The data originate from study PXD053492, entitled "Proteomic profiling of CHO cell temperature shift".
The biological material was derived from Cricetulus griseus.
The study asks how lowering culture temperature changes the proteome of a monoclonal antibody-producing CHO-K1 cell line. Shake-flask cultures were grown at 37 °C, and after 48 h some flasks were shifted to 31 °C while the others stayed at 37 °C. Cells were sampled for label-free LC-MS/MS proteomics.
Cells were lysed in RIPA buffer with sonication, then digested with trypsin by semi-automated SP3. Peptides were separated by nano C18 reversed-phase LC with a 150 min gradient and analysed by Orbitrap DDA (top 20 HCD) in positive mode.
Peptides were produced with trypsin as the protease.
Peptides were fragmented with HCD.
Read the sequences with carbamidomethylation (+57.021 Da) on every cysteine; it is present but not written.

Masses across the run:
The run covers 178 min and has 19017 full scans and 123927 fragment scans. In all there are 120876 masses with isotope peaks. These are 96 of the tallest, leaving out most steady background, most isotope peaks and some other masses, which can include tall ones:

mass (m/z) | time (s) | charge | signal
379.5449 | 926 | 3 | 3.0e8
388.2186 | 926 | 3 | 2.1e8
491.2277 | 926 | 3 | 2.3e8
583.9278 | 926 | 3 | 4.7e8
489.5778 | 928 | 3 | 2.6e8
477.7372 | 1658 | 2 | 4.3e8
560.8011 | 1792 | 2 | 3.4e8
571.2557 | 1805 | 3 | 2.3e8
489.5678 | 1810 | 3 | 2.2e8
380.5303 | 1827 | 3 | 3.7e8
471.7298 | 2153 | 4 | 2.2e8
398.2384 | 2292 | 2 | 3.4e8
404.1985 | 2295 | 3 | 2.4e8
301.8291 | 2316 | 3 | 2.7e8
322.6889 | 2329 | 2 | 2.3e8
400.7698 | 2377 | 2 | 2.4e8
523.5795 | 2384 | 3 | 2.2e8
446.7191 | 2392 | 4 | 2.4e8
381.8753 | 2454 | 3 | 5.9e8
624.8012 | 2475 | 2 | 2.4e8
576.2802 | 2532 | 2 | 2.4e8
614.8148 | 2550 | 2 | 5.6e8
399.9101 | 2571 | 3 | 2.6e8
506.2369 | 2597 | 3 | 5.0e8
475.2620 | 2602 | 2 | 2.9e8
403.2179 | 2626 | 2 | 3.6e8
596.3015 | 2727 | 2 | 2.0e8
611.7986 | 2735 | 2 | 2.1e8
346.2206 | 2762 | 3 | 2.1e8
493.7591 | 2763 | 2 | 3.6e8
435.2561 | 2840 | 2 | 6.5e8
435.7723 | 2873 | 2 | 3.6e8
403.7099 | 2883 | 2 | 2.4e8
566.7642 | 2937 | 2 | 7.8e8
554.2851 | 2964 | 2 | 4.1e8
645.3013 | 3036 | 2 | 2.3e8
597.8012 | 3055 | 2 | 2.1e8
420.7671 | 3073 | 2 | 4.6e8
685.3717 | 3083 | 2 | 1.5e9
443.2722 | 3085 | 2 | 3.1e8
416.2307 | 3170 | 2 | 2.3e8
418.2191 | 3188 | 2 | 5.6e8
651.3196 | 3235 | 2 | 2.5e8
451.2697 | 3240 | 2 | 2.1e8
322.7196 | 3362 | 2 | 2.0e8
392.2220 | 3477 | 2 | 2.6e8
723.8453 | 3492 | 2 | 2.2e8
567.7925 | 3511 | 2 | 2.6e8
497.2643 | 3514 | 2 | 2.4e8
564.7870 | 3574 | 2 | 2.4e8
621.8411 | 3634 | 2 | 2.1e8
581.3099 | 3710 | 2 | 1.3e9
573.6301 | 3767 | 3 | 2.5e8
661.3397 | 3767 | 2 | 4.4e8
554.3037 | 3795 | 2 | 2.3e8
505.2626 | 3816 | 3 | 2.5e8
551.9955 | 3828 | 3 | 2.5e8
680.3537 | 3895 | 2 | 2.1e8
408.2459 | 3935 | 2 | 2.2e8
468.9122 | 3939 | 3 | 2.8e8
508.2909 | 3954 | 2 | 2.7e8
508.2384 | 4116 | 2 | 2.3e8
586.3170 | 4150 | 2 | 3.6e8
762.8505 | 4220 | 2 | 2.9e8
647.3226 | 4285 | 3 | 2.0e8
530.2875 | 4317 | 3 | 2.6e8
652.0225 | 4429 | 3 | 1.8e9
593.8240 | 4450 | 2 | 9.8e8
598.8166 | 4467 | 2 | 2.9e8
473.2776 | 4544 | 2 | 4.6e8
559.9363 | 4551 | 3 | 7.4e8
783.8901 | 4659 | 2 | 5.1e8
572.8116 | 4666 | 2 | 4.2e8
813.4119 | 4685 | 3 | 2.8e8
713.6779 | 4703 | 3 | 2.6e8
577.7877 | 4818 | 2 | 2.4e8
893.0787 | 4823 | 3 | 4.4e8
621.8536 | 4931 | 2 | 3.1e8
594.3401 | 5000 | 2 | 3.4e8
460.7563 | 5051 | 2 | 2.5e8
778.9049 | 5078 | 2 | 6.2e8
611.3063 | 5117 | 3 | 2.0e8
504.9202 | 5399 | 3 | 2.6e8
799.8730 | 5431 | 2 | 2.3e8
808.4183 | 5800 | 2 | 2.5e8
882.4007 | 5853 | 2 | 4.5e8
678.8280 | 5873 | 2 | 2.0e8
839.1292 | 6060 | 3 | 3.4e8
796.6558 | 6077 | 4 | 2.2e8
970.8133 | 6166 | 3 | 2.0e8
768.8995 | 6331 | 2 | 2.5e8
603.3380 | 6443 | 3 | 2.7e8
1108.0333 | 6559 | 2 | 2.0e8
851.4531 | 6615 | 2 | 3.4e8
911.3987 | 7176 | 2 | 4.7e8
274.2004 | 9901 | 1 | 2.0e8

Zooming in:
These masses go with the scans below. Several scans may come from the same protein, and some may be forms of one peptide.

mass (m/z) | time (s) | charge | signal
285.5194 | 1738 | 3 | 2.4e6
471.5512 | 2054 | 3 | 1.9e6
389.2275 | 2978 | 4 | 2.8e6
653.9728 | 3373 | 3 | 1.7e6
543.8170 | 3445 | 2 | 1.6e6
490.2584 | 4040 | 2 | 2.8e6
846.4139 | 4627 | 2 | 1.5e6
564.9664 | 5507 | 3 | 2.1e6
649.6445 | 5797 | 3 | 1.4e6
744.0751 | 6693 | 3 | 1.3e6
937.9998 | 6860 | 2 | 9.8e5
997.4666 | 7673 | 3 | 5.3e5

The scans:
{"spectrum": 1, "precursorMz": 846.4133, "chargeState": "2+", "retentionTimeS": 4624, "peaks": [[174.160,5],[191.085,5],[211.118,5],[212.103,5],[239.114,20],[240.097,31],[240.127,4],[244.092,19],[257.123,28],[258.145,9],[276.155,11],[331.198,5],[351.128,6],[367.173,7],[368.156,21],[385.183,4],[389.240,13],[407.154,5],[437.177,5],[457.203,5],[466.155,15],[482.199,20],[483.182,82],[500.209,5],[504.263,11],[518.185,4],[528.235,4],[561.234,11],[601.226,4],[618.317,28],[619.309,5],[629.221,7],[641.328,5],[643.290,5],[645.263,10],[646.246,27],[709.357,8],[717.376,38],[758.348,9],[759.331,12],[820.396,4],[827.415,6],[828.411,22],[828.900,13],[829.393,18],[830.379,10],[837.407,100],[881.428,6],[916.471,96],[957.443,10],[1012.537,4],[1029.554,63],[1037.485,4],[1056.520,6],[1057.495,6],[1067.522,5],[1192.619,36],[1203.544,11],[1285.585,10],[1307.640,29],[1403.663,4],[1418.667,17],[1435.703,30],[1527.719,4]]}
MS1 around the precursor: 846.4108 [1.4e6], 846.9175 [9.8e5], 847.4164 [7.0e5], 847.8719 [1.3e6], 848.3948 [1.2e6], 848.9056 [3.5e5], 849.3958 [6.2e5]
Proposed sequence: QQQDYLAQVNDLEK
Assignment confidence: 99%
Protein: Kinesin-like protein KIF15 (Kif15, A0A8C2QL71)
Peak identities:
239.114	b2-H2O
240.097	b2-NH3
244.092	QD internal
257.123	b2
258.145	y2-H2O
276.155	y2
367.173	b3-H2O
368.156	b3-NH3
385.183	b3
389.240	y3
407.154	QDY internal
457.203	QVND internal
482.199	b4-H2O
483.182	b4-NH3
500.209	b4
504.263	y4
645.263	b5-H2O
646.246	b5-NH3
709.357	y12-H2O++
717.376	y6
758.348	b6-H2O
759.331	b6-NH3
828.411	y7-NH3
837.407	prec-H2O++
916.471	y8
957.443	b8-H2O
1012.537	y9-NH3
1029.554	y9
1057.495	b9-NH3
1192.619	y10
1285.585	b11-H2O
1307.640	y11
1418.667	y12-NH3
1435.703	y12
1527.719	b13-H2O

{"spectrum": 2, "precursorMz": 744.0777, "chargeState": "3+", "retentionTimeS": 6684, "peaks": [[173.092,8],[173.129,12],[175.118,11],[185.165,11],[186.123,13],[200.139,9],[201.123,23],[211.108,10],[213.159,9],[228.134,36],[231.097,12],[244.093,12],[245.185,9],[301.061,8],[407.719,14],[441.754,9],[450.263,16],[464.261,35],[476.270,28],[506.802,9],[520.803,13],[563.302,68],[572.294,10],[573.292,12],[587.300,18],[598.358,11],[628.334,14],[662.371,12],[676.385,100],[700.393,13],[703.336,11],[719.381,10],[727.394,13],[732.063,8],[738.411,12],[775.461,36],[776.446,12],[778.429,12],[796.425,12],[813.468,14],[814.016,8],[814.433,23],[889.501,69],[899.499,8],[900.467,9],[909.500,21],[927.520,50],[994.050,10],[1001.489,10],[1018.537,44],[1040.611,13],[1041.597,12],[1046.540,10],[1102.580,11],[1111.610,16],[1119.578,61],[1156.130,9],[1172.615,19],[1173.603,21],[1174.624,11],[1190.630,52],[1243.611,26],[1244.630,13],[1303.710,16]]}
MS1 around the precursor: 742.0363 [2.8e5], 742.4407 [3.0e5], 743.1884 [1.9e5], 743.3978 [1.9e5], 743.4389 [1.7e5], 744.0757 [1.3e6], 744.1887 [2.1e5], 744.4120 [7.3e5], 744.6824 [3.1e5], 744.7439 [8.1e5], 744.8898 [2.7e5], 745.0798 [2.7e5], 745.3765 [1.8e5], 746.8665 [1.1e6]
Proposed sequence: VQKLEESLLATENVISSLEK
Assignment confidence: 99%
Protein: Kinesin-like protein KIF15 (Kif15, A0A8C2QL71)
Peak identities:
173.092	AT internal
173.129	SL-CO internal
185.165	VI-CO internal
200.139	a2
201.123	SL internal
211.108	b2-NH3
213.159	VI internal
228.134	b2
231.097	TE internal
244.093	EN internal
407.719	b7++
464.261	b8++
476.270	y4
520.803	b9++
563.302	y5
587.300	y11-NH3++
598.358	b5
662.371	b12-H2O++
676.385	y6
700.393	y13-NH3++
719.381	b13-H2O++
727.394	b6
738.411	prec-NH3+++
775.461	y7
796.425	b7-H2O
814.433	b7
889.501	y8
909.500	b8-H2O
927.520	b8
1018.537	y9
1040.611	b9
1102.580	y10-NH3
1119.578	y10
1172.615	y11-H2O
1173.603	y11-NH3
1190.630	y11
1303.710	y12

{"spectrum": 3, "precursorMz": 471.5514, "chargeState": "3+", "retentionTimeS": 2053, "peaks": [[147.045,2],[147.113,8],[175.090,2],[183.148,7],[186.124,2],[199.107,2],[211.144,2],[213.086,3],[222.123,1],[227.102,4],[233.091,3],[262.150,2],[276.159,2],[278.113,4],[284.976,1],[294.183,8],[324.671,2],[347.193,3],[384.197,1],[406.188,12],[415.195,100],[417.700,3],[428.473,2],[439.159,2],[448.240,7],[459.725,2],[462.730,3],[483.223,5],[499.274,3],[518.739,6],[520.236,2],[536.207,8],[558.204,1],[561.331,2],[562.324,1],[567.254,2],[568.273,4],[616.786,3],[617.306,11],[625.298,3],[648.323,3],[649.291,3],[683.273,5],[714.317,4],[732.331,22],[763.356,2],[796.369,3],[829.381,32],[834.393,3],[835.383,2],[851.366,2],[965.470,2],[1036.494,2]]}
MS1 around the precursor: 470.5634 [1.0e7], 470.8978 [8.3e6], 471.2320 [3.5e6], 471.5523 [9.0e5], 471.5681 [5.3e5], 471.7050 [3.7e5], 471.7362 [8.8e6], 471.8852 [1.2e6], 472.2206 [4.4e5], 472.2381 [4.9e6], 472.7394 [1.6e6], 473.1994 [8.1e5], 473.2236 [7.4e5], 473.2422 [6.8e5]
Proposed sequence: YNVAMADKEESR
Assignment confidence: 90%
Protein: Kinesin-like protein KIF15 (Kif15, A0A8C2QL71)
Peak identities:
262.150	y2
278.113	b2
324.671	y5++
417.700	y7++
483.223	y8++
518.739	y9++
520.236	y4
567.254	b10-H2O++
568.273	y10++
616.786	y11-NH3++
625.298	y11++
763.356	y6
834.393	y7
Probable co-eluting peptide: LPDGHEFK [z=2] - y1 147.113, b2 211.144, y2 294.183, y5 617.306, b6 649.291, y6 732.331, y7 829.381

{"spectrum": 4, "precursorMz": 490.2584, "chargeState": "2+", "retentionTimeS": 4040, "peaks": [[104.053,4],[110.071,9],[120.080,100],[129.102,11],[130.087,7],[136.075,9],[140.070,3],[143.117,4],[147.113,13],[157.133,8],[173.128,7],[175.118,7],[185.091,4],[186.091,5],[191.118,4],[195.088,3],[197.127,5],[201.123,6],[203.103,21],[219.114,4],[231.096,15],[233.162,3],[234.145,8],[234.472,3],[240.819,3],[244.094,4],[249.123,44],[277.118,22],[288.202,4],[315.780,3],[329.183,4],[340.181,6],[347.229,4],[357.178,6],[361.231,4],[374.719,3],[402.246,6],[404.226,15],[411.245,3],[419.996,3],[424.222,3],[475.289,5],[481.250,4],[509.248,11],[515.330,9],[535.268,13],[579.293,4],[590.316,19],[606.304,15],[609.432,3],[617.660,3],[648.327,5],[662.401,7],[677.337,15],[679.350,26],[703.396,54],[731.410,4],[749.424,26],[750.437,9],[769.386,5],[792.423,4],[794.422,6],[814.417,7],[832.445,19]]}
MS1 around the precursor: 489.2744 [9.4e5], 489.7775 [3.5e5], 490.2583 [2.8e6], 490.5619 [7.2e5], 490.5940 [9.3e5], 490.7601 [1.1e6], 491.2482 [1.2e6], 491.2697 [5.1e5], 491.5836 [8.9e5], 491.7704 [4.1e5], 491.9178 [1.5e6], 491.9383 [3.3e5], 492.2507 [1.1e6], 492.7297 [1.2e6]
Proposed sequence: FEIDQLSK
Assignment confidence: 99%
Protein: Kinesin-like protein KIF15 (Kif15, A0A8C2QL71)
Peak identities:
120.080	F immonium
129.102	y1-H2O
130.087	y1-NH3
147.113	y1
173.128	LS-CO internal
201.123	LS internal
234.145	y2
244.094	DQ internal
249.123	a2
277.118	b2
329.183	QLS internal
347.229	y3
357.178	IDQ internal
475.289	y4
481.250	prec-H2O++
590.316	y5
703.396	y6
832.445	y7

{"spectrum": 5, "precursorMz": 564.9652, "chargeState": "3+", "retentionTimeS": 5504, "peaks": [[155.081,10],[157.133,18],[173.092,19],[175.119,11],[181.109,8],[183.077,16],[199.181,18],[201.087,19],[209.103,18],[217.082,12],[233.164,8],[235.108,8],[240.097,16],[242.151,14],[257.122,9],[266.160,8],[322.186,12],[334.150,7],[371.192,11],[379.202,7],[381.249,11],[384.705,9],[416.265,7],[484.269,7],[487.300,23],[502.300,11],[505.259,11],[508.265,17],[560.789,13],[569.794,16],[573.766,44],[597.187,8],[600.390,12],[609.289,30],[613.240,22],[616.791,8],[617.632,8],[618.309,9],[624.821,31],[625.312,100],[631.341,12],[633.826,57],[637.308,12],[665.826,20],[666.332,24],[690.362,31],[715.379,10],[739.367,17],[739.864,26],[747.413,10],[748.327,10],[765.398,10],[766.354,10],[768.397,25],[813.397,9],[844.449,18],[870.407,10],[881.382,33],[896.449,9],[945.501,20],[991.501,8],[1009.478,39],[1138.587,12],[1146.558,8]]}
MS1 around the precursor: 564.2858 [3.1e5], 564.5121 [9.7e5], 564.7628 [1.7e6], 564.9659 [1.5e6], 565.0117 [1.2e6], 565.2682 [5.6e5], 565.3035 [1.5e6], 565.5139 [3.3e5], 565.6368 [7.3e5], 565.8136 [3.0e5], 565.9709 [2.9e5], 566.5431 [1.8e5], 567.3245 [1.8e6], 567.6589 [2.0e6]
Proposed sequence: EALIQELQHELNQK
Assignment confidence: 99%
Protein: Kinesin-like protein KIF15 (Kif15, A0A8C2QL71)
Peak identities:
173.092	a2
183.077	b2-H2O
201.087	b2
371.192	IQE internal
384.705	y6++
502.300	y4
560.789	y9-H2O++
569.794	y9++
624.821	y10-H2O++
625.312	y10-NH3++
631.341	y5
633.826	y10++
690.362	y11++
765.398	b13-NH3++
768.397	y6
896.449	y7
1138.587	y9
Probable co-eluting peptide: ALTDELAALGR [z=2] - y1 175.119, y4 416.265, y5 487.300, y8 844.449, y9 945.501

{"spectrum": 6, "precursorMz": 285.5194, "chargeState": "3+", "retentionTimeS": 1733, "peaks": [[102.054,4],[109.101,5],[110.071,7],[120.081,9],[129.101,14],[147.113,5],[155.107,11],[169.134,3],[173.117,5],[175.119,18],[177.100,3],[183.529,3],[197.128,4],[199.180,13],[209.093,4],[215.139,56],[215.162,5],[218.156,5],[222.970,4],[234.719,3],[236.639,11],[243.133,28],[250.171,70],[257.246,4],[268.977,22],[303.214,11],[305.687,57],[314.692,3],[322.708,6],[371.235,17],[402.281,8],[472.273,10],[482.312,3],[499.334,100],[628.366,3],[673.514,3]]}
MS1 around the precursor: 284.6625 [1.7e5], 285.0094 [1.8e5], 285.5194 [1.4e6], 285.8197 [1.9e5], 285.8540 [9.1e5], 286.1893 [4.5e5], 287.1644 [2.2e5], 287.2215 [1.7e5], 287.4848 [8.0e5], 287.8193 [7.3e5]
Proposed sequence: LLEPVKR
Assignment confidence: 99%
Protein: Kinesin-like protein KIF15 (Kif15, A0A8C2QL71)
Peak identities:
102.054	E immonium
169.134	PV-CO internal
175.119	y1
197.128	PV internal
199.180	a2
215.139	LE-CO internal
243.133	LE internal
250.171	y4++
303.214	y2
305.687	y5-H2O++
314.692	y5++
371.235	y6++
402.281	y3
482.312	y4-NH3
499.334	y4

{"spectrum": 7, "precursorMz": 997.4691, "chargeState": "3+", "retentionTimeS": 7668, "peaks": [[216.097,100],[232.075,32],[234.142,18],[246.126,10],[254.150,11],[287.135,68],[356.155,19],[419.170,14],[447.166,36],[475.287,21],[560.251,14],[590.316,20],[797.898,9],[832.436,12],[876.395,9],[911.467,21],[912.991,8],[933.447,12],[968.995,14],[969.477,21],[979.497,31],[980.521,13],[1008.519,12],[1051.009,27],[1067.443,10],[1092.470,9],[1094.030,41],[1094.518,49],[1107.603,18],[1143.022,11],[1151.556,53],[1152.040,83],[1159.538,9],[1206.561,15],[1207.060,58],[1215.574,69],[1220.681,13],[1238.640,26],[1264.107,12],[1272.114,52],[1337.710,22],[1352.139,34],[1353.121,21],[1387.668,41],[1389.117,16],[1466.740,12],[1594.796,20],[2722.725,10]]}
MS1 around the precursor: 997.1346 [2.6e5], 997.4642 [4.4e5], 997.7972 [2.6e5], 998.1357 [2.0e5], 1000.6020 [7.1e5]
Proposed sequence: SQACIQDSYDNLQEVMKFEIDQLSK at M+1
Assignment confidence: 99%
Protein: Kinesin-like protein KIF15 (Kif15, A0A8C2QL71)
Peak identities:
216.097	b2
232.075	AC internal
234.142	y2
287.135	b3
419.170	a4
447.166	b4
475.287	y4
560.251	b5
590.316	y5
797.898	y13++
832.436	y7
911.467	y15++
968.995	y16++
979.497	y8
1094.030	y18++
1107.603	y9
1143.022	y19-NH3++
1151.556	y19++
1206.561	y20-H2O++
1207.060	y20-NH3++
1215.574	y20++
1238.640	y10
1272.114	y21++
1337.710	y11
1352.139	y22++
1387.668	y23++
1466.740	y12
1594.796	y13

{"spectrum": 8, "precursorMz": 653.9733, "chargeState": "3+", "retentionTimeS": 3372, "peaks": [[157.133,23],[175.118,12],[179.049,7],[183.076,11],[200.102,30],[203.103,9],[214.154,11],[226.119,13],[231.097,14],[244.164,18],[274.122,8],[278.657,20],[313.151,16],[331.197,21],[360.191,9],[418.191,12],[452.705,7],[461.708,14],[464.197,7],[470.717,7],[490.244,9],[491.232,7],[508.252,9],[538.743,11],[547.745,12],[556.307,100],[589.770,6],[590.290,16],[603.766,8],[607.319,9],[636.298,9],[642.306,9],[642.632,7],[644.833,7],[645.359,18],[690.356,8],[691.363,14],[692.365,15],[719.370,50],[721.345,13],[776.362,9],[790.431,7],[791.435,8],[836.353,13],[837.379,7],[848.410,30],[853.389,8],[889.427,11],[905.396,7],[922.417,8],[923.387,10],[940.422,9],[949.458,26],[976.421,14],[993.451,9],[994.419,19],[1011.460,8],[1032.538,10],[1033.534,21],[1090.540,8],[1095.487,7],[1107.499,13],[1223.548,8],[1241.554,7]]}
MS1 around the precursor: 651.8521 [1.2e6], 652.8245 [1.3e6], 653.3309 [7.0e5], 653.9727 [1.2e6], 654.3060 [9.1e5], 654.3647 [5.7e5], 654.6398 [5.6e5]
Proposed sequence: QLEHVMDSATEYPQSPK
Assignment confidence: 99%
Protein: Kinesin-like protein KIF15 (Kif15, A0A8C2QL71)
Peak identities:
203.103	TE-CO internal
214.154	a2
226.119	PQ internal
231.097	TE internal
244.164	y2
278.657	y5++
313.151	PQS internal
331.197	y3
360.191	y6++
418.191	b7-H2O++
461.708	b8-H2O++
470.717	b8++
490.244	b4-H2O
491.232	b4-NH3
508.252	b4
547.745	b10-H2O++
556.307	y5
590.290	b5-NH3
607.319	b5
719.370	y6
721.345	b6-NH3
836.353	b7-NH3
848.410	y7
853.389	b7
922.417	b8-H2O
923.387	b8-NH3
940.422	b8
949.458	y8
993.451	b9-H2O
994.419	b9-NH3
1011.460	b9
1095.487	b10-NH3
1223.548	b11-H2O
1241.554	b11

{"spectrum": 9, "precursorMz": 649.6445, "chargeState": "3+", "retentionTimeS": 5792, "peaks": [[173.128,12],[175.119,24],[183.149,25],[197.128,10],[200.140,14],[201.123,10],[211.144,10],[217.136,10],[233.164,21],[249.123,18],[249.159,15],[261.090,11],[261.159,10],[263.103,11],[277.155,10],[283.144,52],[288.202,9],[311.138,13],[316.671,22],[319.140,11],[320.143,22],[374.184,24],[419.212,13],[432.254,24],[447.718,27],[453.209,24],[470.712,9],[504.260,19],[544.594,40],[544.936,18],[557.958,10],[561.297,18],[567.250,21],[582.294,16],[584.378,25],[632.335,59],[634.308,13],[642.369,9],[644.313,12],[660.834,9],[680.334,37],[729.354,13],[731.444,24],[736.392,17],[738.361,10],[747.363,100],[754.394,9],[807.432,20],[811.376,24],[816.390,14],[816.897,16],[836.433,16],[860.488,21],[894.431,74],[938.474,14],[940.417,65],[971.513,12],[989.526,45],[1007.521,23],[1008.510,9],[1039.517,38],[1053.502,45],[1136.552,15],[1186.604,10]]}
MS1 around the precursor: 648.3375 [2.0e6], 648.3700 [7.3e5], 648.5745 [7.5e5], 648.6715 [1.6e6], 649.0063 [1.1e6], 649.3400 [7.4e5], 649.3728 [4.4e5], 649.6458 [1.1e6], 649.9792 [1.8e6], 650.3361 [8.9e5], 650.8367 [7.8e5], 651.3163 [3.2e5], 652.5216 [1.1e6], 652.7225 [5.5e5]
Proposed sequence: SDLHNLMELFDAEKER
Assignment confidence: 99%
Protein: Kinesin-like protein KIF15 (Kif15, A0A8C2QL71)
Peak identities:
175.119	y1
261.090	ME internal
263.103	FD internal
316.671	y5++
374.184	y6++
432.254	y3
447.718	y7++
453.209	b4
470.712	b8++
504.260	y8++
561.297	y4
567.250	b5
582.294	y14+++
632.335	y5
634.308	y10++
680.334	b6
729.354	y6-H2O
747.363	y6
811.376	b7
816.390	y13++
816.897	y13++ iso1
894.431	y7
940.417	b8
1007.521	y8
1053.502	b9
1136.552	y9
Probable co-eluting peptide: IFTMAEVYGIR [z=2] - b2 261.159, y2 288.202, y6 736.392, y7 807.432, y8 938.474, y9 1039.517

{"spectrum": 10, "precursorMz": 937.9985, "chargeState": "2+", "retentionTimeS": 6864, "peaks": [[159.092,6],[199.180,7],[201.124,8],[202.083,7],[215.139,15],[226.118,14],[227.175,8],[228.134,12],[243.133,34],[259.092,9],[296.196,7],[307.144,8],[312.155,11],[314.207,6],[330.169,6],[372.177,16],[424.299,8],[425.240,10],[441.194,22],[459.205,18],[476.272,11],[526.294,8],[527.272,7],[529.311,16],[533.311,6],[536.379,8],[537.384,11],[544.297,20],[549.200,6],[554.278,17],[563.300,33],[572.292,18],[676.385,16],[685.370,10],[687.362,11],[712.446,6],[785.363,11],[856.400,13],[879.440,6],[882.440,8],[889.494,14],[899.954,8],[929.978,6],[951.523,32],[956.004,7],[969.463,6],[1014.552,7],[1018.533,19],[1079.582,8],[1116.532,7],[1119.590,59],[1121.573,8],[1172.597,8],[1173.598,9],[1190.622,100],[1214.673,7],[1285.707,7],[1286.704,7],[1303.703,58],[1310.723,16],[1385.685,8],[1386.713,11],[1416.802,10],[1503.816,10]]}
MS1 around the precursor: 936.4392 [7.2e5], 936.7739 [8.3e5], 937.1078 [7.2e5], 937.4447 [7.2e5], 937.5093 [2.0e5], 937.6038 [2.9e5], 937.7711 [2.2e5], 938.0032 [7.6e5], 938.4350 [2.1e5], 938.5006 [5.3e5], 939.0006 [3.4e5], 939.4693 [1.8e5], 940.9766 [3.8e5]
Relative to scan 2, the neutral mass is about 355.23 Da lighter. The peaks in common include that scan's y4, y5, y6, y8, y9, y10, y11 and y12. Moved by the same mass: scan 2's b5 to 243.133 (b2 here), b7 to 459.205 (b4 here), b8 to 572.292 (b5 here), b9 to 685.370 (b6 here).
Proposed sequence: LEESLLATENVISSLEK
Assignment confidence: 99%
Protein: Kinesin-like protein KIF15 (Kif15, A0A8C2QL71)
Peak identities:
199.180	LL-CO internal
201.124	SL internal
215.139	a2
227.175	LL internal
243.133	b2
259.092	EE internal
296.196	SLL-H2O internal
314.207	SLL internal
372.177	b3
441.194	b4-H2O
459.205	b4
476.272	y4
544.297	a5
554.278	b5-H2O
563.300	y5
572.292	b5
676.385	y6
685.370	b6
889.494	y8
1018.533	y9
1119.590	y10
1172.597	y11-H2O
1173.598	y11-NH3
1190.622	y11
1285.707	y12-H2O
1286.704	y12-H2O iso1
1303.703	y12
1416.802	y13
1503.816	y14

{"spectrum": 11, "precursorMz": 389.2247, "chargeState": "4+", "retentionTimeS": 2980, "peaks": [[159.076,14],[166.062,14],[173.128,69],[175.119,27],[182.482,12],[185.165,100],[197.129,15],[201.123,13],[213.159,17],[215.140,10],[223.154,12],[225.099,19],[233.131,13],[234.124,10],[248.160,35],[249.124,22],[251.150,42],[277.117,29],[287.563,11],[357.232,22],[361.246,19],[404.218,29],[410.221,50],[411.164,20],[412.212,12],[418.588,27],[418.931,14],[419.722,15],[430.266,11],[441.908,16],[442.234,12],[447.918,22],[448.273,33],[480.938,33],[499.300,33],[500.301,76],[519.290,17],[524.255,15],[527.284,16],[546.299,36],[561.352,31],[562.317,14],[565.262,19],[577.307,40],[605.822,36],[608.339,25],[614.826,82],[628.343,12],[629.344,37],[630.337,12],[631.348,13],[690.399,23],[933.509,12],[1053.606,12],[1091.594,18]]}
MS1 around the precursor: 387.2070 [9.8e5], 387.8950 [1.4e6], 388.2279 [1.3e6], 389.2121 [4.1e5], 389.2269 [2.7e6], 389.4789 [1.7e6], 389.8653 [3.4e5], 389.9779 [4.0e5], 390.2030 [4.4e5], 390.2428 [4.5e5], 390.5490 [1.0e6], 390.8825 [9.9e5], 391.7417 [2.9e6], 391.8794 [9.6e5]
Proposed sequence: IVLHSADKELSLTK
Assignment confidence: 99%
Protein: Kinesin-like protein KIF15 (Kif15, A0A8C2QL71)
Peak identities:
159.076	SA internal
173.128	LS-CO internal
185.165	a2
197.129	LT-H2O internal
201.123	LS internal
213.159	b2
215.140	LT internal
223.154	b4-H2O++
225.099	HS internal
248.160	y2
251.150	LH internal
361.246	y3
410.221	y11+++
430.266	y4-H2O
447.918	y12+++
448.273	y4
480.938	y13+++
546.299	y10++
561.352	y5
605.822	y11-H2O++
614.826	y11++
690.399	y6
933.509	y8
1091.594	y10

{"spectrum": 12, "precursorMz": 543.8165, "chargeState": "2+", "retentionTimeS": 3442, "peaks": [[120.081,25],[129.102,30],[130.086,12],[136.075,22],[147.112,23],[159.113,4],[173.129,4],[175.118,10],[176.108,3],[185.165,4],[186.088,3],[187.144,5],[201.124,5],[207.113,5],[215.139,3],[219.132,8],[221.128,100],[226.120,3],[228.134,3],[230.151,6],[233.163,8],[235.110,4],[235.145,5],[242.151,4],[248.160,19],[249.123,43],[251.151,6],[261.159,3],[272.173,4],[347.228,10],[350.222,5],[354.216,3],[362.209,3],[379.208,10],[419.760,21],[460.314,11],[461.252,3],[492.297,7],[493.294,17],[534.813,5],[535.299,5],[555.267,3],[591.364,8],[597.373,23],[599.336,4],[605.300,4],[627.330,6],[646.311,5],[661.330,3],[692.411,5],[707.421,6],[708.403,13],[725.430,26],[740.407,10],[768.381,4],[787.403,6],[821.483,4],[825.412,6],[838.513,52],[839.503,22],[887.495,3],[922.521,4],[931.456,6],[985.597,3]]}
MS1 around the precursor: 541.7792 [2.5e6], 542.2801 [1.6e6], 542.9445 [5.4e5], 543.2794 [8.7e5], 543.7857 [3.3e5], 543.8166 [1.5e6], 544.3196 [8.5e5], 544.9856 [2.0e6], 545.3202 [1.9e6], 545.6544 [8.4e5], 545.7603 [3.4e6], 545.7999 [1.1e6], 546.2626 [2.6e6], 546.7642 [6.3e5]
Proposed sequence: TFLQHLVTK
Assignment confidence: 99%
Protein: Kinesin-like protein KIF15 (Kif15, A0A8C2QL71)
Peak identities:
120.081	F immonium
129.102	y1-H2O
130.086	y1-NH3
147.112	y1
173.129	VT-CO internal
201.124	VT internal
221.128	a2
230.151	y2-H2O
233.163	FL-CO internal
242.151	LQ internal
248.160	y2
249.123	b2
251.151	HL internal
261.159	FL internal
347.228	y3
354.216	y6-H2O++
362.209	b3
379.208	LQH internal
419.760	y7++
460.314	y4
493.294	y8++
534.813	prec-H2O++
597.373	y5
627.330	b5
707.421	y6-H2O
708.403	y6-NH3
725.430	y6
740.407	b6
838.513	y7
922.521	b8-H2O

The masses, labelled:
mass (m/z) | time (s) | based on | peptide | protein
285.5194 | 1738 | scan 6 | LLEPVKR | Kif15
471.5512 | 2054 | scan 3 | YNVAMADKEESR | Kif15
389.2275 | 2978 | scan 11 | IVLHSADKELSLTK | Kif15
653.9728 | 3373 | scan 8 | QLEHVMDSATEYPQSPK | Kif15
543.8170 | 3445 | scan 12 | TFLQHLVTK | Kif15
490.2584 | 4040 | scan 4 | FEIDQLSK | Kif15
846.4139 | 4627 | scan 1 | QQQDYLAQVNDLEK | Kif15
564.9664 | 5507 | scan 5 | EALIQELQHELNQK | Kif15
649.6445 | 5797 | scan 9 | SDLHNLMELFDAEKER | Kif15
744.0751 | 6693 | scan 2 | VQKLEESLLATENVISSLEK | Kif15
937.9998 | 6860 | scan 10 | LEESLLATENVISSLEK | Kif15
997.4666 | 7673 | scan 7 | SQACIQDSYDNLQEVMKFEIDQLSK at M+1 | Kif15

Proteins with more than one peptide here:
- Scans 1, 2, 3, 4, 5, 6, 7, 8, 9, 10, 11 and 12: 12 peptides of Kinesin-like protein KIF15 (Kif15, A0A8C2QL71). These scans cover residues 529-535, 771-784, 805-818, 859-883, 897-912, 956-975, 1019-1030, 1097-1110, 1127-1143 and 1171-1179 of its 1389 residues.